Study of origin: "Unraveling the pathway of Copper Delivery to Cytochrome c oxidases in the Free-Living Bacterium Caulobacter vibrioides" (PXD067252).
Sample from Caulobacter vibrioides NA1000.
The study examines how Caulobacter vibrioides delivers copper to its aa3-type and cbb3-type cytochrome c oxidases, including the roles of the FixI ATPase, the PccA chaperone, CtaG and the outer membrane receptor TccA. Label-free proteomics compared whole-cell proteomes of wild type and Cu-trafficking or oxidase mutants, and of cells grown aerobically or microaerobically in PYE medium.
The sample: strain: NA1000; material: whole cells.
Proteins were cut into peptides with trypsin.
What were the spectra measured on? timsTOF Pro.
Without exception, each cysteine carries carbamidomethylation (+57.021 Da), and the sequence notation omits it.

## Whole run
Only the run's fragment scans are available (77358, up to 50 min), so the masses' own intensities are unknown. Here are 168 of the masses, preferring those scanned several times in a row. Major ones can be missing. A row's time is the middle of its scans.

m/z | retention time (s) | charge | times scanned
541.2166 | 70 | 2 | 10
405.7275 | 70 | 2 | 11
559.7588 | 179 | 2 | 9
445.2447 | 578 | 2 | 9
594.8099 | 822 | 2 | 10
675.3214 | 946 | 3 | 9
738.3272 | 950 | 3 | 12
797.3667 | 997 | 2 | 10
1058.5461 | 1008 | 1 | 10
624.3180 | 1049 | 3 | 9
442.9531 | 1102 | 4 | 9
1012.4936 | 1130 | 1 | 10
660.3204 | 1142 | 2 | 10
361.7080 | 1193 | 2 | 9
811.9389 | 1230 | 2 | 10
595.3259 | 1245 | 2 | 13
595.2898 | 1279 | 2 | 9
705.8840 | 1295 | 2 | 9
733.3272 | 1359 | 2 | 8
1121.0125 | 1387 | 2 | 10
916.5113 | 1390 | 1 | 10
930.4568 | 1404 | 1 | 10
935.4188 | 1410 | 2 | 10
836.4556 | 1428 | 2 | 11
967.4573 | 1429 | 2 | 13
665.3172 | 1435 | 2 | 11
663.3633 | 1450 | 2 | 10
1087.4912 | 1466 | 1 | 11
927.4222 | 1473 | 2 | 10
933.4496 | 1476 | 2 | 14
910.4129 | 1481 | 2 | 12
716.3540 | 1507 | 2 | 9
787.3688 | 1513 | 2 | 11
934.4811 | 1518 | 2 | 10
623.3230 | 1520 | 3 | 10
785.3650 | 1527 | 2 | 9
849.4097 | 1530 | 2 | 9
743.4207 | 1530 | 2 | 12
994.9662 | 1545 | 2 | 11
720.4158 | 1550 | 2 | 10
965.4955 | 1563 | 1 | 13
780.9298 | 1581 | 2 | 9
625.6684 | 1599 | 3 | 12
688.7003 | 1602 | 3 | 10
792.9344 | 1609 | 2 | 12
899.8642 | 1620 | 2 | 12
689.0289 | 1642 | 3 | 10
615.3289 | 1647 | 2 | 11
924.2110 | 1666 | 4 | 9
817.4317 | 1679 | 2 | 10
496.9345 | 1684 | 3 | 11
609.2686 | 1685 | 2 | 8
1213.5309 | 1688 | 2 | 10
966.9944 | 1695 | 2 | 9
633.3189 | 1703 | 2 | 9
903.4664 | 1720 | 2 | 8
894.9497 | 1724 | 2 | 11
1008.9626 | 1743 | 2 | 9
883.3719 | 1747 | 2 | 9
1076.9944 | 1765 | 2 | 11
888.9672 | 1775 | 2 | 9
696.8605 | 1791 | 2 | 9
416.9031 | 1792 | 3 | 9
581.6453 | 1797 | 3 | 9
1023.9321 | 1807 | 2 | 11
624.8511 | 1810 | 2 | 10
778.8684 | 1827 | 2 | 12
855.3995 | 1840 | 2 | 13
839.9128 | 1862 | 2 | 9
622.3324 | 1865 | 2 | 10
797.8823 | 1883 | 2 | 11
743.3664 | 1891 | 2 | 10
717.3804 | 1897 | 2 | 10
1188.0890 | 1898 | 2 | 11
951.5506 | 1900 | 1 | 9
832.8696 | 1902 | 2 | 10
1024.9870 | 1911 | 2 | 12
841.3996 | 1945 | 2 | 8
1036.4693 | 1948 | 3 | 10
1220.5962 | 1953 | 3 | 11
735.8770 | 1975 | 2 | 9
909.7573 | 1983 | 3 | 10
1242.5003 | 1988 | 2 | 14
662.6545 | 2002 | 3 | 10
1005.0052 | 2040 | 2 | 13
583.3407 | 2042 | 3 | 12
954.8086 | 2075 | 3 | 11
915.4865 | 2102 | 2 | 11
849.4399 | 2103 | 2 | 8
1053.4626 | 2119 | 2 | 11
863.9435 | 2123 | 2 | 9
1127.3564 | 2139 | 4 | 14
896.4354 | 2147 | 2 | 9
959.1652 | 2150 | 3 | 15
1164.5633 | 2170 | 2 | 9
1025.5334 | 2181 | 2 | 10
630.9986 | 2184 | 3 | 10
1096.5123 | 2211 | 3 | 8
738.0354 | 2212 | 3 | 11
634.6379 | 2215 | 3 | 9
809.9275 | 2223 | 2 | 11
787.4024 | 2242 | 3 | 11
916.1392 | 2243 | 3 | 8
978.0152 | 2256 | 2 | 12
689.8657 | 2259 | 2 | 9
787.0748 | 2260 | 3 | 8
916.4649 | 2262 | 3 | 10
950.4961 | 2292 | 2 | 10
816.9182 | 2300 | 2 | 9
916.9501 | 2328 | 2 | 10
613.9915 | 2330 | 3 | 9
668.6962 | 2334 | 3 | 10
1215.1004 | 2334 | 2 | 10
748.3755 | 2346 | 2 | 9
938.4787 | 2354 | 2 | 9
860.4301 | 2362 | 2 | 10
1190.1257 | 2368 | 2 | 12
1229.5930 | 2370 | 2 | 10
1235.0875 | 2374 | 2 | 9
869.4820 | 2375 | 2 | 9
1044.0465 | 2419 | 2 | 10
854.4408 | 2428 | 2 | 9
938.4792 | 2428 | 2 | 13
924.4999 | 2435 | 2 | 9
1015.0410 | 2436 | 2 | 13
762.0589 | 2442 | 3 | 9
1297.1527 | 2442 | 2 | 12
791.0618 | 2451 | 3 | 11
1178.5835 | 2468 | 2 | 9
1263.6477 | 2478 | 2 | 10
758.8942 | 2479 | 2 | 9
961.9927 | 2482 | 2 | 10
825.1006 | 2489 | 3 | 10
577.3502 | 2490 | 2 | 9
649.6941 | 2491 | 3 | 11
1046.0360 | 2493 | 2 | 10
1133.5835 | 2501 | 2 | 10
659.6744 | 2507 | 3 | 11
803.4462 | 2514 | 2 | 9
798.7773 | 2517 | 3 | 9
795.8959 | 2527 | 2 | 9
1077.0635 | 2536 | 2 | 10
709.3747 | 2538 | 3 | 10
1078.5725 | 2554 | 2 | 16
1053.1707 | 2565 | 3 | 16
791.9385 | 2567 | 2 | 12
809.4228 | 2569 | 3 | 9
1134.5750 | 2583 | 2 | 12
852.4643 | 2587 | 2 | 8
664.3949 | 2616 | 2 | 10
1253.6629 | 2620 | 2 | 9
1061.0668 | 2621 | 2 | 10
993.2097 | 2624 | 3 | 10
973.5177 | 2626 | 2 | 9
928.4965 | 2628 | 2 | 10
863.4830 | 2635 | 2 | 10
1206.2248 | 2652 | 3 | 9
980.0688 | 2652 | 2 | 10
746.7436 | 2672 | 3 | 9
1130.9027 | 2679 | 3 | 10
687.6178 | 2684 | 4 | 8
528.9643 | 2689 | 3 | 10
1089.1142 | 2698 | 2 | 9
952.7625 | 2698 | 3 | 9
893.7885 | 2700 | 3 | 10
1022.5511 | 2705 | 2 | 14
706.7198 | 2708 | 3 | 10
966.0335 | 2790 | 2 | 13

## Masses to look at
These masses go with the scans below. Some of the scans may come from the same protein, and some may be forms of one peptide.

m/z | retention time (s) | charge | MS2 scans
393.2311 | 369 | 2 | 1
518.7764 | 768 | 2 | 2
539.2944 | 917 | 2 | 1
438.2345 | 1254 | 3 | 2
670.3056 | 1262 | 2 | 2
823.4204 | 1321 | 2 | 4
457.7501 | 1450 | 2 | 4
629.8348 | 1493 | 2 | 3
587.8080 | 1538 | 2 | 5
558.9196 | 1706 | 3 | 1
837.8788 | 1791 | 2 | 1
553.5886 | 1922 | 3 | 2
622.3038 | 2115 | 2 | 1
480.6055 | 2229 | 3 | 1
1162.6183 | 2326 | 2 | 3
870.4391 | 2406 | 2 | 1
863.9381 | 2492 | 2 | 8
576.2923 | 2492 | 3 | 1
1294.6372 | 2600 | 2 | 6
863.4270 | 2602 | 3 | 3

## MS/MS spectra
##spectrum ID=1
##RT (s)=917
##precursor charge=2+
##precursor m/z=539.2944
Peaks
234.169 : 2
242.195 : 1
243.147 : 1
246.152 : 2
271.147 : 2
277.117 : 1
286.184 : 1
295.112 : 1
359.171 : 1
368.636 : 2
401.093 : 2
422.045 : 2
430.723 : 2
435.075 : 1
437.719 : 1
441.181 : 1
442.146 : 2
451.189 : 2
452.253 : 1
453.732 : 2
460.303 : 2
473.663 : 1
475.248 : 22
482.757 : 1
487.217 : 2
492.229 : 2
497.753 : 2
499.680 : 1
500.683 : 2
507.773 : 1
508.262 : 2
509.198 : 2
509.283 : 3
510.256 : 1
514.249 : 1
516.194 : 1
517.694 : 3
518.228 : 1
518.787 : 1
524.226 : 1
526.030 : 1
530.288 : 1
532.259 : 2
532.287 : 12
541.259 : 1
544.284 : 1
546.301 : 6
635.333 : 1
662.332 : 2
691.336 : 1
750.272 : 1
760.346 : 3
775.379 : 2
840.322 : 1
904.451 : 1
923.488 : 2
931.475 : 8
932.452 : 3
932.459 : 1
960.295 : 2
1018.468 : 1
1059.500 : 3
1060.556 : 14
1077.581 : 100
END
Annotation: 546.30 [y4], 532.29 [b4], 775.38 [b6], 931.48 [b7], 286.18 [y2-NH3], 904.45 [y7-NH3], 242.20 [a2], 530.29 [prec-H2O^2+], 1077.58 [prec]
Rank 1: RLFDENRK
Confidence in the match: strong, 90%
Other candidates: n/a
Source protein: DNA-directed RNA polymerase subunit beta (rpoB, B8GZW7)

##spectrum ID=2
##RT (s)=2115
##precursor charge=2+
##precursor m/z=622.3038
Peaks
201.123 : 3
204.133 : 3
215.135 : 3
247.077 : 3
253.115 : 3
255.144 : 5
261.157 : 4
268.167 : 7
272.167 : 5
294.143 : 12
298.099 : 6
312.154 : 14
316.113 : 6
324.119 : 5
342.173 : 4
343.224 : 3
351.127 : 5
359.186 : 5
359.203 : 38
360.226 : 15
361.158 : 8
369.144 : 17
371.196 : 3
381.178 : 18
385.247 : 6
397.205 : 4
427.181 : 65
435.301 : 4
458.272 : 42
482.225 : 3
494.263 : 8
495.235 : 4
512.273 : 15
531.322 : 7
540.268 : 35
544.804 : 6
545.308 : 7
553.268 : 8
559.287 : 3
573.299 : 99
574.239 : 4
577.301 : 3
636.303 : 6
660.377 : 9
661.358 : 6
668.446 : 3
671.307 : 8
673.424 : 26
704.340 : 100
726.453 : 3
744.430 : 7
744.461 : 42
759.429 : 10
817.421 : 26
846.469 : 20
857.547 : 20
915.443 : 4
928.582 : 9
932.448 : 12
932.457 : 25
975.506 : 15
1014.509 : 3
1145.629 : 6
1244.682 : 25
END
Annotation: 359.20 [y3], 458.27 [y4], 573.30 [y5], 704.34 [y6], 817.42 [y7], 932.45 [y8], 312.15 [b3], 427.18 [b4], 540.27 [b5], 671.31 [b6], 255.14 [y2-NH3], 342.17 [y3-NH3], 294.14 [b3-H2O], 512.27 [a5], 201.12 [internal TV]
Rank 1: (pyro)-ETVDLMDVSPR
Confidence in the match: moderate, 75%
Other candidates: n/a
Source protein: DNA-directed RNA polymerase subunit beta (rpoB, B8GZW7), if the peptide is right

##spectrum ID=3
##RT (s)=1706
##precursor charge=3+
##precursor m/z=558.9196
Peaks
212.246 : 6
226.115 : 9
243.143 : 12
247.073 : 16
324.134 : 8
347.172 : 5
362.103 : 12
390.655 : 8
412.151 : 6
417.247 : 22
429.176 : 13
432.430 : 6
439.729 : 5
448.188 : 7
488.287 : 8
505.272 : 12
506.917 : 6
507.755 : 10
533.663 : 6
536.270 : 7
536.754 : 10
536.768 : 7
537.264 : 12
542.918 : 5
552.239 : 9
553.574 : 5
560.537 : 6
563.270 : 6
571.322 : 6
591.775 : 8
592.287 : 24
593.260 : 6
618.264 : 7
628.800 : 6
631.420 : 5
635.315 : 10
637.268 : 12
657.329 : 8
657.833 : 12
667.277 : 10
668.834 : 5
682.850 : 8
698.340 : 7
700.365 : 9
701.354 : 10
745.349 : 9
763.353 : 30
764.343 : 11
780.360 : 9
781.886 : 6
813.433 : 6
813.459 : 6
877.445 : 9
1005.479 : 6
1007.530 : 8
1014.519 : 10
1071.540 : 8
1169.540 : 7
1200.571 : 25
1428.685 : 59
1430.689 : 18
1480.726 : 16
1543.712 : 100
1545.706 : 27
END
Annotation: 417.25 [y4], 488.29 [y5], 635.32 [y6], 877.45 [y8], 1014.52 [y9], 507.76 [y9^2+], 1071.54 [y10], 536.27 [y10^2+], 1200.57 [y11], 657.33 [y12^2+], 1428.69 [y13], 1543.71 [y14], 247.07 [b2], 362.10 [b3], 571.32 [y6-CH4SO], 700.37 [y7-CH4SO], 1007.53 [y10-CH4SO], 591.78 [y11-H2O^2+], 763.35 [y14-H2O^2+], 390.66 [b7-H2O^2+], 324.13 [internal EGH], 536.77 [y10^2+ 13C]
Rank 1: MDDIEGHLEM(ox)AGVNK
Confidence in the match: very strong, 99%
Other candidates: n/a
Source protein: DNA-directed RNA polymerase subunit beta (rpoB, B8GZW7)

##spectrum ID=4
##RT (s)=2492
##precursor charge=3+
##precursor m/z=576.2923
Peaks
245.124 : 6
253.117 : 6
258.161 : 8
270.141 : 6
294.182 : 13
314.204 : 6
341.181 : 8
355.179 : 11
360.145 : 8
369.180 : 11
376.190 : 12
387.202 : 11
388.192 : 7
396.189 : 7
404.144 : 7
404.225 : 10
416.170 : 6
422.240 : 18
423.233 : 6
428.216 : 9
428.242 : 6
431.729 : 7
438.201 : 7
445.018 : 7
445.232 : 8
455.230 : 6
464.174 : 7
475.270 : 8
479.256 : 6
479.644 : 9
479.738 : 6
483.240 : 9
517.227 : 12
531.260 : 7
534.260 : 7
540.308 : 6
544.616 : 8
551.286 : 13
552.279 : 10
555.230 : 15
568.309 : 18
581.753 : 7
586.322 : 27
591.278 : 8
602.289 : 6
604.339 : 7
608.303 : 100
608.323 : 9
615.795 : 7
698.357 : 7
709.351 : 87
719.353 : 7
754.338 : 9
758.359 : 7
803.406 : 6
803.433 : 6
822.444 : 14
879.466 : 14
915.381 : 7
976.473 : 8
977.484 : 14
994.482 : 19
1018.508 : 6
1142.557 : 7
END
Annotation: 294.18 [y2], 422.24 [y3], 551.29 [y4], 608.30 [y5], 709.35 [y6], 355.18 [y6^2+], 822.44 [y7], 879.47 [y8], 994.48 [y9], 360.15 [b4], 586.32 [b6], 1018.51 [b10], 534.26 [y4-NH3], 591.28 [y5-NH3], 976.47 [y9-H2O], 719.35 [y13-NH3^2+], 455.23 [b5-H2O], 568.31 [b6-H2O], 245.12 [a3], 376.19 [internal LFD]
Rank 1: SGQSILFDGLTGEQFK
Confidence in the match: very strong, 99%
Other candidates: n/a
Source protein: DNA-directed RNA polymerase subunit beta (rpoB, B8GZW7)

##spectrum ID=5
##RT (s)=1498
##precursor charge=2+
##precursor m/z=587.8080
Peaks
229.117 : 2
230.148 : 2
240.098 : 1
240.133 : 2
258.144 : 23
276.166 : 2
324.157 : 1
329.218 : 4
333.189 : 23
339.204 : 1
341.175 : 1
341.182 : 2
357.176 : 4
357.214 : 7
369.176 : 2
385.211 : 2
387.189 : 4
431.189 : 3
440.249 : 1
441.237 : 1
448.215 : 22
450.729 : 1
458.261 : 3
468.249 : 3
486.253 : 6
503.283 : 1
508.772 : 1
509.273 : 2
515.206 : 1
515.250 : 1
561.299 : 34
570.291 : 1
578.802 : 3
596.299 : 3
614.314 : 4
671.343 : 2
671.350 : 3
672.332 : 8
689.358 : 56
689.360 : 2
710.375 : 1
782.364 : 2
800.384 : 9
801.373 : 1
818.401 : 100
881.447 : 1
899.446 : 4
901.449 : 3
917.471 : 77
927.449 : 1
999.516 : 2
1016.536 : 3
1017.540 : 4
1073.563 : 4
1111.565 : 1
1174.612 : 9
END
Annotation: 276.17 [y2], 333.19 [y3], 448.22 [y4], 561.30 [y5], 689.36 [y6], 818.40 [y7], 917.47 [y8], 1016.54 [y9], 508.77 [y9^2+], 1073.56 [y10], 258.14 [b3], 357.21 [b4], 486.25 [b5], 614.31 [b6], 899.45 [b9], 431.19 [y4-NH3], 671.35 [y6-H2O], 672.33 [y6-NH3], 800.38 [y7-H2O], 801.37 [y7-NH3], 450.73 [y8-NH3^2+], 999.52 [y9-NH3], 240.13 [b3-H2O], 339.20 [b4-H2O], 468.25 [b5-H2O], 596.30 [b6-H2O], 710.38 [b7-NH3], 230.15 [a3], 329.22 [a4], 458.26 [a5], 578.80 [prec-H2O^2+], 1174.61 [prec], 229.12 [internal VE], 357.18 [internal VEQ], 385.21 [internal GVVE], 387.19 [internal IDGT]
Rank 1: TGVVEQIDGTR
Confidence in the match: very strong, 99%
Other candidates: n/a
Source protein: DNA-directed RNA polymerase subunit beta (rpoB, B8GZW7)

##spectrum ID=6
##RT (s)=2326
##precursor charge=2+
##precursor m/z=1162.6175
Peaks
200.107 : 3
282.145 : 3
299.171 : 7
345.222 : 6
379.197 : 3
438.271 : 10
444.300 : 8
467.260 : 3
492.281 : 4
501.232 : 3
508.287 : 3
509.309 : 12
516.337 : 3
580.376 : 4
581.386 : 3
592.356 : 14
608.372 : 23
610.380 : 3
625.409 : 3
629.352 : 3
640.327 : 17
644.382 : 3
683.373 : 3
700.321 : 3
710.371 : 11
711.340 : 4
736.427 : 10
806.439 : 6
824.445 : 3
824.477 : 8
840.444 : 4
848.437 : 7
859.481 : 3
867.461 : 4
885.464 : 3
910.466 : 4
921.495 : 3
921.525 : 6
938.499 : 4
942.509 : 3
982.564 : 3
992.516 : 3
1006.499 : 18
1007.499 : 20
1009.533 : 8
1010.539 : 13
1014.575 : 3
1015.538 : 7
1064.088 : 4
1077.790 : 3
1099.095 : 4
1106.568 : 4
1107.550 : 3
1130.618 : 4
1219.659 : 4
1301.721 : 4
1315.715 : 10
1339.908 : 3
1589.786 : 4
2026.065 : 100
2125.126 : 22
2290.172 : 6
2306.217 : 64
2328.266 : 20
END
Annotation: 345.22 [y3], 444.30 [y4], 644.38 [y6], 848.44 [y8], 1006.50 [y10], 1315.72 [y13], 2026.07 [y20], 2125.13 [y21], 299.17 [b3], 509.31 [b5], 608.37 [b6], 736.43 [b7], 938.50 [b9], 1009.53 [b10], 1106.57 [b11], 1219.66 [b12], 282.15 [b3-NH3], 379.20 [b4-NH3], 492.28 [b5-NH3], 806.44 [b8-NH3], 992.52 [b10-NH3], 1301.72 [b13-NH3], 1130.62 [prec-CH4SO^2+], 438.27 [internal PLVQ], 640.33 [internal PLVQSD], 1007.50 [y10 13C]
Rank 1: QAVPLVQSDAPLVGTGM(ox)EAVVAR
Confidence in the match: very strong, 99%
Other candidates: n/a
Source protein: DNA-directed RNA polymerase subunit beta (rpoB, B8GZW7)

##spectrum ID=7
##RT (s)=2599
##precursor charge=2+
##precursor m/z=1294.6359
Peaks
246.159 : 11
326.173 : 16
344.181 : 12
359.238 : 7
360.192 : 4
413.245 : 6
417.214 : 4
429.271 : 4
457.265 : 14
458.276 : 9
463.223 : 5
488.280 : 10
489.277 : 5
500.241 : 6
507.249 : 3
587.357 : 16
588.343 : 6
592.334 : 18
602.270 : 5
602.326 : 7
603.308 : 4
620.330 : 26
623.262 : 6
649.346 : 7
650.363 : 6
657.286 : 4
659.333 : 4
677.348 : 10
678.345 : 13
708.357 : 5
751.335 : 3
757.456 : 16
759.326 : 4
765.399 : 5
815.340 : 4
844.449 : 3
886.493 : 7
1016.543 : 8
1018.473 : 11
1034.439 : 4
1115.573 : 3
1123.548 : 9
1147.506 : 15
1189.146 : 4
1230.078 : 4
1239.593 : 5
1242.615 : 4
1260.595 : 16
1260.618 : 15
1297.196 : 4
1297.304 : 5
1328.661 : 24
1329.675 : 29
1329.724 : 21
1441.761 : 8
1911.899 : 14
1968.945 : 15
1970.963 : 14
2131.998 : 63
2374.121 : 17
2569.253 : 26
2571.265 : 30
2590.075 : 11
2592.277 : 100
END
Annotation: 246.16 [y2], 359.24 [y3], 488.28 [y4], 587.36 [y5], 757.46 [y7], 886.49 [y8], 1328.66 [y12], 1441.76 [y13], 1911.90 [y17], 1968.95 [y18], 2132.00 [y19], 2374.12 [y21], 344.18 [b3], 457.27 [b4], 620.33 [b5], 677.35 [b6], 1018.47 [b9], 1147.51 [b10], 1260.60 [b11], 326.17 [b3-H2O], 602.33 [b5-H2O], 659.33 [b6-H2O], 429.27 [a4], 592.33 [a5], 1329.68 [y12 13C]
Rank 1: LTEIYGPDEELPDTEEGLVELAR
Confidence in the match: very strong, 99%
Other candidates: n/a
Source protein: DNA-directed RNA polymerase subunit beta (rpoB, B8GZW7)

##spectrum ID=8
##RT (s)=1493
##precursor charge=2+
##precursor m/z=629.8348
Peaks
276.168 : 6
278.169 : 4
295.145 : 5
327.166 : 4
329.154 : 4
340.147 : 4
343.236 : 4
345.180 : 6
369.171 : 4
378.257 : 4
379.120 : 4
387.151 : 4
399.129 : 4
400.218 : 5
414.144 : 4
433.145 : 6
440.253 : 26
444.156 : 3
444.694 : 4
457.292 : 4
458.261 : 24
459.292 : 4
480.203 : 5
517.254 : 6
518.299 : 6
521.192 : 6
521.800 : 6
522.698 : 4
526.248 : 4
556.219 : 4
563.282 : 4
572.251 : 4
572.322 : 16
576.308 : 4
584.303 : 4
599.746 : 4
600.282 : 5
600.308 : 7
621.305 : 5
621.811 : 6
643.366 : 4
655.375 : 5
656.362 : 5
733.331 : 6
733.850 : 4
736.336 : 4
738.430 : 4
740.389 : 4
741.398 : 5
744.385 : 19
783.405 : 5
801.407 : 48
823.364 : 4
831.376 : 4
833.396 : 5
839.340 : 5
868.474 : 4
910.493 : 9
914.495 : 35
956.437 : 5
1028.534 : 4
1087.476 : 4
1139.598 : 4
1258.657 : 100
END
Annotation: 276.17 [y2], 518.30 [y4], 744.39 [y6], 801.41 [y7], 914.50 [y8], 521.80 [y9^2+], 572.32 [y10^2+], 345.18 [b3], 458.26 [b4], 783.41 [y7-H2O], 327.17 [b3-H2O], 440.25 [b4-H2O], 1258.66 [prec], 343.24 [internal TKL]
Rank 1: DTKLGPEEITR
Confidence in the match: very strong, 99%
Other candidates: n/a
Source protein: DNA-directed RNA polymerase subunit beta (rpoB, B8GZW7)

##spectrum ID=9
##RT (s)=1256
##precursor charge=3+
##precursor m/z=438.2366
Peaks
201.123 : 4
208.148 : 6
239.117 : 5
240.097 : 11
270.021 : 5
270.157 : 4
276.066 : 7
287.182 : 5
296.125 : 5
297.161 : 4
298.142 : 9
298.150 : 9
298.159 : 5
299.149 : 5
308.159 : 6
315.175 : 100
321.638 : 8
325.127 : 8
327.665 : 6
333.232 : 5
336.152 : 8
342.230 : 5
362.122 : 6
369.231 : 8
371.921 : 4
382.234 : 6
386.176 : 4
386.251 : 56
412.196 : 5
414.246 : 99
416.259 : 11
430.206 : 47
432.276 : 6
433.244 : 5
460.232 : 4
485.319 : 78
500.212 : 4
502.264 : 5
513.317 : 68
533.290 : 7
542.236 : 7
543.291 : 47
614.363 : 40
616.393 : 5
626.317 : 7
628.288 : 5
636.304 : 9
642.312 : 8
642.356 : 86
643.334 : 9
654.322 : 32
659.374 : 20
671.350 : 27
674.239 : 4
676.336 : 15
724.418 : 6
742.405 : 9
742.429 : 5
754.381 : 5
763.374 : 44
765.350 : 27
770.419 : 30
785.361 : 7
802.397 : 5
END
Annotation: 430.21 [y4], 543.29 [y5], 671.35 [y6], 414.25 [b4], 513.32 [b5], 642.36 [b6], 770.42 [b7], 412.20 [y4-H2O], 654.32 [y6-NH3], 327.67 [y6-NH3^2+], 298.15 [b3-NH3], 287.18 [a3], 386.25 [a4], 485.32 [a5], 614.36 [a6], 742.43 [a7]
Rank 1: RTGVVEQIDGT(-h2o)R
Confidence in the match: strong, 85%
Other candidates: n/a
Source protein: DNA-directed RNA polymerase subunit beta (rpoB, B8GZW7)

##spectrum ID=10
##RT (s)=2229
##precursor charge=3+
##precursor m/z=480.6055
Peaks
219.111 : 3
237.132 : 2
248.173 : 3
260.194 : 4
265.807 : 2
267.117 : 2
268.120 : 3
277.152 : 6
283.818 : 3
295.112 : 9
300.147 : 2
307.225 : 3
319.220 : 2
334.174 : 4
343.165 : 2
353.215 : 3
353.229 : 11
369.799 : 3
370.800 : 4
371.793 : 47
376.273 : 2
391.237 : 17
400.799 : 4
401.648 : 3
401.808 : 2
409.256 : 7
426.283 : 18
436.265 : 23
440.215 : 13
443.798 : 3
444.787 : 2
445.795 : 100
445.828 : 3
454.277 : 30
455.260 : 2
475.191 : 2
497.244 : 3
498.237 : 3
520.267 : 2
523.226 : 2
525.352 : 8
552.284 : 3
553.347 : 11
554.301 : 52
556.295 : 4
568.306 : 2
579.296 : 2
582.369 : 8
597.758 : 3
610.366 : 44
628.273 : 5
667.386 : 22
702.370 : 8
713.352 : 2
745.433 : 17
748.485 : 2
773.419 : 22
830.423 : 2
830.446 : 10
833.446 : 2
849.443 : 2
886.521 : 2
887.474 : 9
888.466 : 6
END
Annotation: 260.19 [y2], 391.24 [y3], 554.30 [y4], 667.39 [y5], 830.45 [y6], 887.47 [y7], 353.23 [b3], 454.28 [b4], 553.35 [b5], 610.37 [b6], 773.42 [b7], 886.52 [b8], 237.13 [b2-NH3], 436.27 [b4-H2O], 426.28 [a4], 525.35 [a5], 582.37 [a6], 745.43 [a7], 267.12 [internal YM-CO], 295.11 [internal YM], 334.17 [internal GYI], 440.22 [internal YIY]
Rank 1: RPVTVGYIYMLK
Confidence in the match: very strong, 99%
Other candidates: n/a
Source protein: DNA-directed RNA polymerase subunit beta (rpoB, B8GZW7)

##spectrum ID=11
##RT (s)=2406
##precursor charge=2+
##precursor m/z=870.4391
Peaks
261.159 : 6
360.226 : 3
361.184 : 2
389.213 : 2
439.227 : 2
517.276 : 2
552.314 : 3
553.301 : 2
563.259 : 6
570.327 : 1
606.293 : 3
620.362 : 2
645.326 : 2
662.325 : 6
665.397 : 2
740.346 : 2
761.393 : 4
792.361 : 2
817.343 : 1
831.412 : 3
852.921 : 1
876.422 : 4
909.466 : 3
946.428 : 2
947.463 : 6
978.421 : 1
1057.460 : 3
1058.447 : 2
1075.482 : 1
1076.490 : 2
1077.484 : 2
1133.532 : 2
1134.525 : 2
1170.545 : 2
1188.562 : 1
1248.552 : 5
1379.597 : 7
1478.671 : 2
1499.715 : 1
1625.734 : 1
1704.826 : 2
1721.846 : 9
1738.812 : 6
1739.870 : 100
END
Annotation: -
Rank 1: no reliable match

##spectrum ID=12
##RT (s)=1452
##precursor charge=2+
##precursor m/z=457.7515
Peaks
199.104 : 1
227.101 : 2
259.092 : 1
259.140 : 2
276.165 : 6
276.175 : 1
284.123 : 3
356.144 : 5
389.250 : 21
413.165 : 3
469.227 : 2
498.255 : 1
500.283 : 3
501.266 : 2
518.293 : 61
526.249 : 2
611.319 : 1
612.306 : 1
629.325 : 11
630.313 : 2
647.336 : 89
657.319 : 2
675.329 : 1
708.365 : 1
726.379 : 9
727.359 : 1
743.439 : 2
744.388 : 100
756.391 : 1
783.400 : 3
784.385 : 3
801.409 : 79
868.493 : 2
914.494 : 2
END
Relative to scan 8, the neutral mass is about 344.17 Da lighter. Shared peaks include that scan's y2, y4, y6 and y7.
Annotation: 276.17 [y2], 389.25 [y3], 518.29 [y4], 647.34 [y5], 744.39 [y6], 801.41 [y7], 526.25 [b5], 259.14 [y2-NH3], 500.28 [y4-H2O], 501.27 [y4-NH3], 629.33 [y5-H2O], 630.31 [y5-NH3], 726.38 [y6-H2O], 727.36 [y6-NH3], 783.40 [y7-H2O], 784.39 [y7-NH3], 498.26 [a5], 914.49 [prec], 227.10 [internal PE], 259.09 [internal EE], 284.12 [internal GPE], 356.14 [internal PEE], 413.17 [internal GPEE], 469.23 [internal PEEI]
Rank 1: LGPEEITR
Confidence in the match: very strong, 99%
Other candidates: n/a
Source protein: DNA-directed RNA polymerase subunit beta (rpoB, B8GZW7)

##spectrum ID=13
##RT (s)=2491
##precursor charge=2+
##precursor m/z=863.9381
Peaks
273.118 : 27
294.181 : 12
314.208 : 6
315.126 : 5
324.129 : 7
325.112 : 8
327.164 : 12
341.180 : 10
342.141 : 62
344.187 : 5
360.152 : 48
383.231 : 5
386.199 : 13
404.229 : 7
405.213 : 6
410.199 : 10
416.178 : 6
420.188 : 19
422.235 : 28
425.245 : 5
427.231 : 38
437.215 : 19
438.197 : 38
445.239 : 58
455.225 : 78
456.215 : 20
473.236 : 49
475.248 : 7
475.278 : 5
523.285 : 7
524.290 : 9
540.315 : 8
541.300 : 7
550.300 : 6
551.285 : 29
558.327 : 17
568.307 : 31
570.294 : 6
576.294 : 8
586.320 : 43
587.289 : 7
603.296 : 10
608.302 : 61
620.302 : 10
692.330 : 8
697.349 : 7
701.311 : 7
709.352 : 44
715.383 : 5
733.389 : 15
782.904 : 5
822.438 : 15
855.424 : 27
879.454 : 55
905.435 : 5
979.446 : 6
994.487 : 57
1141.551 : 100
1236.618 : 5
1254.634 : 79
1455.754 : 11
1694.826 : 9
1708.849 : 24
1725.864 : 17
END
Same neutral mass as scan 4, in a different charge state and at about the same time. Shared peaks include that scan's y2, y3, y4, y5, y6, y7, y8 and y9.
Annotation: 294.18 [y2], 422.24 [y3], 551.29 [y4], 608.30 [y5], 709.35 [y6], 822.44 [y7], 879.45 [y8], 994.49 [y9], 1141.55 [y10], 1254.63 [y11], 273.12 [b3], 360.15 [b4], 473.24 [b5], 586.32 [b6], 733.39 [b7], 905.44 [b9], 404.23 [y3-H2O], 405.21 [y3-NH3], 692.33 [y6-NH3], 1236.62 [y11-H2O], 782.90 [y14-H2O^2+], 342.14 [b4-H2O], 455.23 [b5-H2O], 456.22 [b5-NH3], 568.31 [b6-H2O], 715.38 [b7-H2O], 445.24 [a5], 558.33 [a6], 855.42 [prec-NH3^2+], 314.21 [internal SIL], 416.18 [internal TGEQ]
Rank 1: SGQSILFDGLTGEQFK
Confidence in the match: very strong, 99%
Other candidates: n/a
Source protein: DNA-directed RNA polymerase subunit beta (rpoB, B8GZW7)

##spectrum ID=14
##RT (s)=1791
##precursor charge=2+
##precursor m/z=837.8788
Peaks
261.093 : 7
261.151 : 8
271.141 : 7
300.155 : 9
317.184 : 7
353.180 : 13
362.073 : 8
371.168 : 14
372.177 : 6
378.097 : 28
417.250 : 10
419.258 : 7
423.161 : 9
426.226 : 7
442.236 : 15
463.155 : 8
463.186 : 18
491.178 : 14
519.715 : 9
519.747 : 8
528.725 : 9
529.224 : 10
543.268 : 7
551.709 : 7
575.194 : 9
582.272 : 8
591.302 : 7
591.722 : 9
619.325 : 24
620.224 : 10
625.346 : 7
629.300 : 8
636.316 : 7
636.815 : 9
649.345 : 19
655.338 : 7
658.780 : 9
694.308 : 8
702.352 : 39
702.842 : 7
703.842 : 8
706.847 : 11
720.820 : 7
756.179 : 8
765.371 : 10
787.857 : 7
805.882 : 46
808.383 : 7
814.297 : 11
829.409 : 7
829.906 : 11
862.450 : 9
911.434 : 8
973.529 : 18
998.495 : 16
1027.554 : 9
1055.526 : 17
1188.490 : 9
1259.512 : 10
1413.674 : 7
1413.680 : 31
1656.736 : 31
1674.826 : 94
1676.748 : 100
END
Annotation: 261.15 [y2], 417.25 [y4], 619.33 [y6], 998.50 [y9], 1055.53 [y10], 649.35 [y12^2+], 706.85 [y13^2+], 378.10 [b3], 491.18 [b4], 620.22 [b5], 814.30 [b7], 528.73 [b9^2+], 519.75 [y10-NH3^2+], 519.72 [b9-H2O^2+], 463.19 [a4], 805.88 [prec-CH4SO^2+], 271.14 [internal GVN], 300.16 [internal IEG], 529.22 [b9^2+ 13C]
Rank 1: M(ox)DDIEGHLEMAGVNK
Confidence in the match: very strong, 99%
Other candidates: n/a
Source protein: DNA-directed RNA polymerase subunit beta (rpoB, B8GZW7)

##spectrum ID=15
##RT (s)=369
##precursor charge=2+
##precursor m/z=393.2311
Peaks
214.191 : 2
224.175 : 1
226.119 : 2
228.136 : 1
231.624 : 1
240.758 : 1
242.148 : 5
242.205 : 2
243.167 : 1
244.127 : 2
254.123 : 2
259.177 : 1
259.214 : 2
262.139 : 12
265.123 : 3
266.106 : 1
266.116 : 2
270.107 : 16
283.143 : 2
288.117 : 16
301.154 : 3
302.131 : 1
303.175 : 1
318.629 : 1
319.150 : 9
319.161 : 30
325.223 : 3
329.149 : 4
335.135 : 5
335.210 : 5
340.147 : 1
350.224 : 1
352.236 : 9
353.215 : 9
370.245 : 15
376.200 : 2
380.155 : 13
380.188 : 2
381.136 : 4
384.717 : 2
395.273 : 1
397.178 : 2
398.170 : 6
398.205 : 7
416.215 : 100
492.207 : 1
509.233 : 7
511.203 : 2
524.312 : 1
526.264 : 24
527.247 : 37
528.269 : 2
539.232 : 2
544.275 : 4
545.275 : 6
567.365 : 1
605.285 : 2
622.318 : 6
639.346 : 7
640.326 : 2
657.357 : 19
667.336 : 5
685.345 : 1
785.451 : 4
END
Annotation: 262.14 [y2], 319.16 [y3], 416.22 [y4], 544.28 [y5], 657.36 [y6], 370.25 [b3], 524.31 [b5], 639.35 [b6], 244.13 [y2-H2O], 301.15 [y3-H2O], 302.13 [y3-NH3], 398.21 [y4-H2O], 526.26 [y5-H2O], 527.25 [y5-NH3], 640.33 [y6-NH3], 224.18 [b2-H2O], 352.24 [b3-H2O], 353.22 [b3-NH3], 622.32 [b6-NH3], 214.19 [a2], 384.72 [prec-NH3^2+], 785.45 [prec], 226.12 [internal QP], 242.15 [internal LQ], 270.11 [internal PGD], 398.17 [internal QPGD]
Rank 1: KLQPGDK
Confidence in the match: very strong, 99%
Other candidates: n/a
Source protein: DNA-directed RNA polymerase subunit beta (rpoB, B8GZW7)

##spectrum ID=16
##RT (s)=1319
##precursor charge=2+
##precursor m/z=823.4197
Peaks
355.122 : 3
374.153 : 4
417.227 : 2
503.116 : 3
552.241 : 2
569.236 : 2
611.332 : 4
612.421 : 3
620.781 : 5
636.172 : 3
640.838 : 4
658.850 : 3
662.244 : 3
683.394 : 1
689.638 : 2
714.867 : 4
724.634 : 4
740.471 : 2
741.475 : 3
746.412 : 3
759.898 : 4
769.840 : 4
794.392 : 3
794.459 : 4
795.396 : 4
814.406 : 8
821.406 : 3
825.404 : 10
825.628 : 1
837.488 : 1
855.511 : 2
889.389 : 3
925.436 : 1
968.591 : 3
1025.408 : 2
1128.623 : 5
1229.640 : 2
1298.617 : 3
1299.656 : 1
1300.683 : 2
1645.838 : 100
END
Annotation: 612.42 [y5], 740.47 [y6], 855.51 [y7], 968.59 [y8], 1128.62 [y9], 658.85 [y11^2+], 1299.66 [y11-NH3], 814.41 [prec-H2O^2+], 1645.84 [prec]
Rank 1: SNQSTCIN(deam)QRPLVK
Confidence in the match: weak, 45%
Other candidates: SNQSTCINQ(deam)RPLVK (weak, 40%)
The doubt is over which residue is modified.
Source protein: DNA-directed RNA polymerase subunit beta (rpoB, B8GZW7)

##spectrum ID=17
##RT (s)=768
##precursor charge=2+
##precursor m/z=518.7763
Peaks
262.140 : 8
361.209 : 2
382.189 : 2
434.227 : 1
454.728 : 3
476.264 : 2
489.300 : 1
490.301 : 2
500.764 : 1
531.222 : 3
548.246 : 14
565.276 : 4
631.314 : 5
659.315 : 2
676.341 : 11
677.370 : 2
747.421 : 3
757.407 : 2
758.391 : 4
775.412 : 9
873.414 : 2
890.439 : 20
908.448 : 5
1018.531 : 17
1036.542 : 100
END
Annotation: 262.14 [y2], 361.21 [y3], 489.30 [y4], 548.25 [b4], 676.34 [b5], 775.41 [b6], 890.44 [b7], 531.22 [b4-NH3], 659.32 [b5-NH3], 757.41 [b6-H2O], 758.39 [b6-NH3], 873.41 [b7-NH3], 1036.54 [prec]
Rank 1: RFEDKVDK
Confidence in the match: very strong, 99%
Other candidates: n/a
Source protein: DNA-directed RNA polymerase subunit beta (rpoB, B8GZW7)

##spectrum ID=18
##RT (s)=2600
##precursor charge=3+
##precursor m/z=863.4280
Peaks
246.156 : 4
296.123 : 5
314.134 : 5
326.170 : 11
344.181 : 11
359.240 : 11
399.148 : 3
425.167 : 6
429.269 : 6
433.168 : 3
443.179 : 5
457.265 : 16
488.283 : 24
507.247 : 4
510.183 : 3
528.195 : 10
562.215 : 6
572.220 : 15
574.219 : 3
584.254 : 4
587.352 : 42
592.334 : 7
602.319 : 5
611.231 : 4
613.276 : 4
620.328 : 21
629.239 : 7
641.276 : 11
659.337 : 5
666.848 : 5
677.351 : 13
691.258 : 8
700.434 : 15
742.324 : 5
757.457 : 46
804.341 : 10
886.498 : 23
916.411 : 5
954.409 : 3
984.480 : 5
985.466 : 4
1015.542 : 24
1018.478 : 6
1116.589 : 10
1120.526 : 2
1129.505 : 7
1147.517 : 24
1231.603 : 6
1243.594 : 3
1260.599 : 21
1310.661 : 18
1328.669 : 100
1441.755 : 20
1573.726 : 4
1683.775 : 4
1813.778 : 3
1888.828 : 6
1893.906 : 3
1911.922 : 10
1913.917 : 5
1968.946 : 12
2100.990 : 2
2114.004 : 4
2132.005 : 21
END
The same neutral mass as scan 7, in a different charge state and at about the same time. Shared peaks include that scan's y5, y7, y8, y12, y13, y17, y18 and y19.
Annotation: 246.16 [y2], 359.24 [y3], 488.28 [y4], 587.35 [y5], 700.43 [y6], 757.46 [y7], 886.50 [y8], 1015.54 [y9], 1116.59 [y10], 1328.67 [y12], 1441.76 [y13], 1911.92 [y17], 1968.95 [y18], 2132.01 [y19], 344.18 [b3], 457.27 [b4], 620.33 [b5], 677.35 [b6], 1018.48 [b9], 1147.52 [b10], 1260.60 [b11], 1573.73 [b14], 1888.83 [b17], 2100.99 [b19], 1310.66 [y12-H2O], 1893.91 [y17-H2O], 2114.00 [y19-H2O], 326.17 [b3-H2O], 602.32 [b5-H2O], 659.34 [b6-H2O], 1129.51 [b10-H2O], 429.27 [a4], 592.33 [a5], 296.12 [internal PDT-H2O], 314.13 [internal PDT], 399.15 [internal GPDE], 443.18 [internal PDTE], 507.25 [internal TEIY], 572.22 [internal PDTEE], 584.25 [internal PDEEL], 629.24 [internal PDTEEG]
Rank 1: LTEIYGPDEELPDTEEGLVELAR
Confidence in the match: very strong, 99%
Other candidates: n/a
Source protein: DNA-directed RNA polymerase subunit beta (rpoB, B8GZW7)

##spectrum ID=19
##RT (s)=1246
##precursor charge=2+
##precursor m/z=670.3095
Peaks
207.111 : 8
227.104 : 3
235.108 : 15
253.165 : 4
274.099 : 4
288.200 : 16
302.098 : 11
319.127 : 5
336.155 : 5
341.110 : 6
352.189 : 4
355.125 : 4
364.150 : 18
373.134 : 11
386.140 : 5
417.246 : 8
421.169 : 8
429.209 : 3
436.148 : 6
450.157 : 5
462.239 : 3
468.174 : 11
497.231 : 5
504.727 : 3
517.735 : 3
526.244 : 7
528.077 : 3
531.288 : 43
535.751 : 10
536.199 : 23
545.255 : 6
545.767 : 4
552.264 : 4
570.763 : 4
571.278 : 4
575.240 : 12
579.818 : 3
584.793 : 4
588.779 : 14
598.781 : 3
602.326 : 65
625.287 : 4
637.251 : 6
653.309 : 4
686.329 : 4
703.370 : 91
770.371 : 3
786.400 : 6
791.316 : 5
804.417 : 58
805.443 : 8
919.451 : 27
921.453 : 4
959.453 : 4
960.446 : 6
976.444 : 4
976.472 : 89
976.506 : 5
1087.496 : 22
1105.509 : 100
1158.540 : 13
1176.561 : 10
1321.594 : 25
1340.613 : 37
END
Annotation: 288.20 [y2], 417.25 [y3], 531.29 [y4], 602.33 [y5], 703.37 [y6], 352.19 [y6^2+], 804.42 [y7], 919.45 [y8], 976.47 [y9], 1105.51 [y10], 1176.56 [y11], 588.78 [y11^2+], 235.11 [b2], 364.15 [b3], 421.17 [b4], 536.20 [b5], 637.25 [b6], 786.40 [y7-H2O], 959.45 [y9-NH3], 1087.50 [y10-H2O], 1158.54 [y11-H2O], 791.32 [b8-H2O], 207.11 [a2], 336.16 [a3], 302.10 [internal EGD], 373.13 [internal AEGD]
Rank 1: YAEGDTTANELR
Confidence in the match: very strong, 99%
Other candidates: n/a
Source protein: Methyltransferase (CCNA_01748, A0A0H3C8W5)

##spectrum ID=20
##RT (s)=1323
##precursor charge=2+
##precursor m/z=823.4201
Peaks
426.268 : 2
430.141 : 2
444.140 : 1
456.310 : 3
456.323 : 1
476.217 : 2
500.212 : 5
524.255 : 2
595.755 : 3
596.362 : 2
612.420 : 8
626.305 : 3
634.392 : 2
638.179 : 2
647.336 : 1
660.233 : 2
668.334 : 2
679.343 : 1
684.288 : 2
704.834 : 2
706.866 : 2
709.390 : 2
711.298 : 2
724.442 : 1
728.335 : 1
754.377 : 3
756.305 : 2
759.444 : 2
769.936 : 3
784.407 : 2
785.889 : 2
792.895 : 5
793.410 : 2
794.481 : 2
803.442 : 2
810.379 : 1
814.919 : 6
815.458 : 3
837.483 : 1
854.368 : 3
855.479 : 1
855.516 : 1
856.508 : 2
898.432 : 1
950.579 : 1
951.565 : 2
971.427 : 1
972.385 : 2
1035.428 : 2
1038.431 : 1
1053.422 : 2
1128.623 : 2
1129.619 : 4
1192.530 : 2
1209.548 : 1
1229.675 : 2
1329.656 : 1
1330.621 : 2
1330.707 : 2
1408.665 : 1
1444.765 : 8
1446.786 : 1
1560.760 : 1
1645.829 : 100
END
Annotation: 456.32 [y4], 612.42 [y5], 855.52 [y7], 1128.62 [y9], 1229.68 [y10], 1444.77 [y12], 595.76 [b10^2+], 724.44 [y6-NH3], 951.57 [y8-NH3], 500.21 [b5-H2O], 660.23 [b6-H2O], 814.92 [prec-NH3^2+]
Rank 1: SNQSTCINQ(deam)RPLVK
Confidence in the match: moderate, 80%
Other candidates: n/a
Source protein: DNA-directed RNA polymerase subunit beta (rpoB, B8GZW7), if the peptide is right

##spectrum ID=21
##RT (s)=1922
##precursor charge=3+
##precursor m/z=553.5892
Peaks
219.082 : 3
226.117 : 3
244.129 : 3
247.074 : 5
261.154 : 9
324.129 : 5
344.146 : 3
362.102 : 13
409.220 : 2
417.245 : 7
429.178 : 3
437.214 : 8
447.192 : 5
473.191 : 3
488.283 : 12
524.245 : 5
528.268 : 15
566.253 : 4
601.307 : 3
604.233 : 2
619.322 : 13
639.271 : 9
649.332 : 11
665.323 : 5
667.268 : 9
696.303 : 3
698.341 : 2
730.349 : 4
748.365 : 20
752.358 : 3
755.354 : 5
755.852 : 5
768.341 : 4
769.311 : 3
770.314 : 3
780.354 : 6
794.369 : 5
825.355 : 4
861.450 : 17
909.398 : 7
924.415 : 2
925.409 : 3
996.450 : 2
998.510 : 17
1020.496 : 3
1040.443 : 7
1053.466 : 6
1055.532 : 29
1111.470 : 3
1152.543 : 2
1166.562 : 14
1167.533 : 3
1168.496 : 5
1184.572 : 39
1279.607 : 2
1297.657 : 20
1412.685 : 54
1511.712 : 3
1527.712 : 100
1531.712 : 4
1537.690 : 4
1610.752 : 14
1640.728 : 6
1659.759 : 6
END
Relative to scan 3, the neutral mass is about 15.99 Da lighter. Shared peaks include that scan's b2, b3, y4 and y5. Moved by the same mass, divided by the ion's charge: that scan's y6 to 619.32, y8 to 861.45, y9 to 998.51, y10 to 1055.53, y10^2+ to 528.27.
Annotation: 261.15 [y2], 417.25 [y4], 488.28 [y5], 619.32 [y6], 748.37 [y7], 861.45 [y8], 998.51 [y9], 1055.53 [y10], 528.27 [y10^2+], 1184.57 [y11], 1297.66 [y12], 649.33 [y12^2+], 1412.69 [y13], 1527.71 [y14], 247.07 [b2], 362.10 [b3], 604.23 [b5], 1040.44 [b9], 244.13 [y2-NH3], 730.35 [y7-H2O], 1166.56 [y11-H2O], 755.35 [y14-H2O^2+], 755.85 [y14-NH3^2+], 447.19 [b8-H2O^2+], 219.08 [a2], 324.13 [internal EGH], 344.15 [internal DDI], 437.21 [internal IEGH], 473.19 [internal DDIE]
Rank 1: MDDIEGHLEMAGVNK
Confidence in the match: very strong, 99%
Other candidates: n/a
Source protein: DNA-directed RNA polymerase subunit beta (rpoB, B8GZW7)

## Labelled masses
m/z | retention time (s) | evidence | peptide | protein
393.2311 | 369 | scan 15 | KLQPGDK | rpoB
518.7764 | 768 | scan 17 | RFEDKVDK | rpoB
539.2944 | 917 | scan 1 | RLFDENRK | rpoB
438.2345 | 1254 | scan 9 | RTGVVEQIDGT(-h2o)R | rpoB
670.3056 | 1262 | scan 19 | YAEGDTTANELR | Methyltransferase (A0A0H3C8W5)
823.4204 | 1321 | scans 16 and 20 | SNQSTCINQ(deam)RPLVK (uncertain) | rpoB, if the peptide is right
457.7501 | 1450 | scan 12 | LGPEEITR | rpoB
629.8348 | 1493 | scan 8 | DTKLGPEEITR | rpoB
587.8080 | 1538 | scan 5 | TGVVEQIDGTR | rpoB
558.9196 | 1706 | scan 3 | MDDIEGHLEM(ox)AGVNK | rpoB
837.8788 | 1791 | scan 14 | M(ox)DDIEGHLEMAGVNK | rpoB
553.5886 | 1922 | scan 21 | MDDIEGHLEMAGVNK | rpoB
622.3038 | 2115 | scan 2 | (pyro)-ETVDLMDVSPR (uncertain) | rpoB, if the peptide is right
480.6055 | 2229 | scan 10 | RPVTVGYIYMLK | rpoB
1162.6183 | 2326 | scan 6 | QAVPLVQSDAPLVGTGM(ox)EAVVAR | rpoB
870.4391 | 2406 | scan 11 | unassigned | -
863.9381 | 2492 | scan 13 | SGQSILFDGLTGEQFK | rpoB
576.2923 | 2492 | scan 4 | SGQSILFDGLTGEQFK | rpoB
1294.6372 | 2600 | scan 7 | LTEIYGPDEELPDTEEGLVELAR | rpoB
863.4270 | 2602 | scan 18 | LTEIYGPDEELPDTEEGLVELAR | rpoB

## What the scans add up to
- Scans 1, 3, 4, 5, 6, 7, 8, 9, 10, 12, 13, 14, 15, 16, 17, 18 and 21: 13 peptides of DNA-directed RNA polymerase subunit beta (rpoB, B8GZW7). These scans cover residues 695-717, 727-738, 765-778, 848-858, 1034-1041, 1046-1053, 1077-1083, 1166-1188 and 1206-1248 of its 1356 residues. Scans 2 and 20 may belong here too.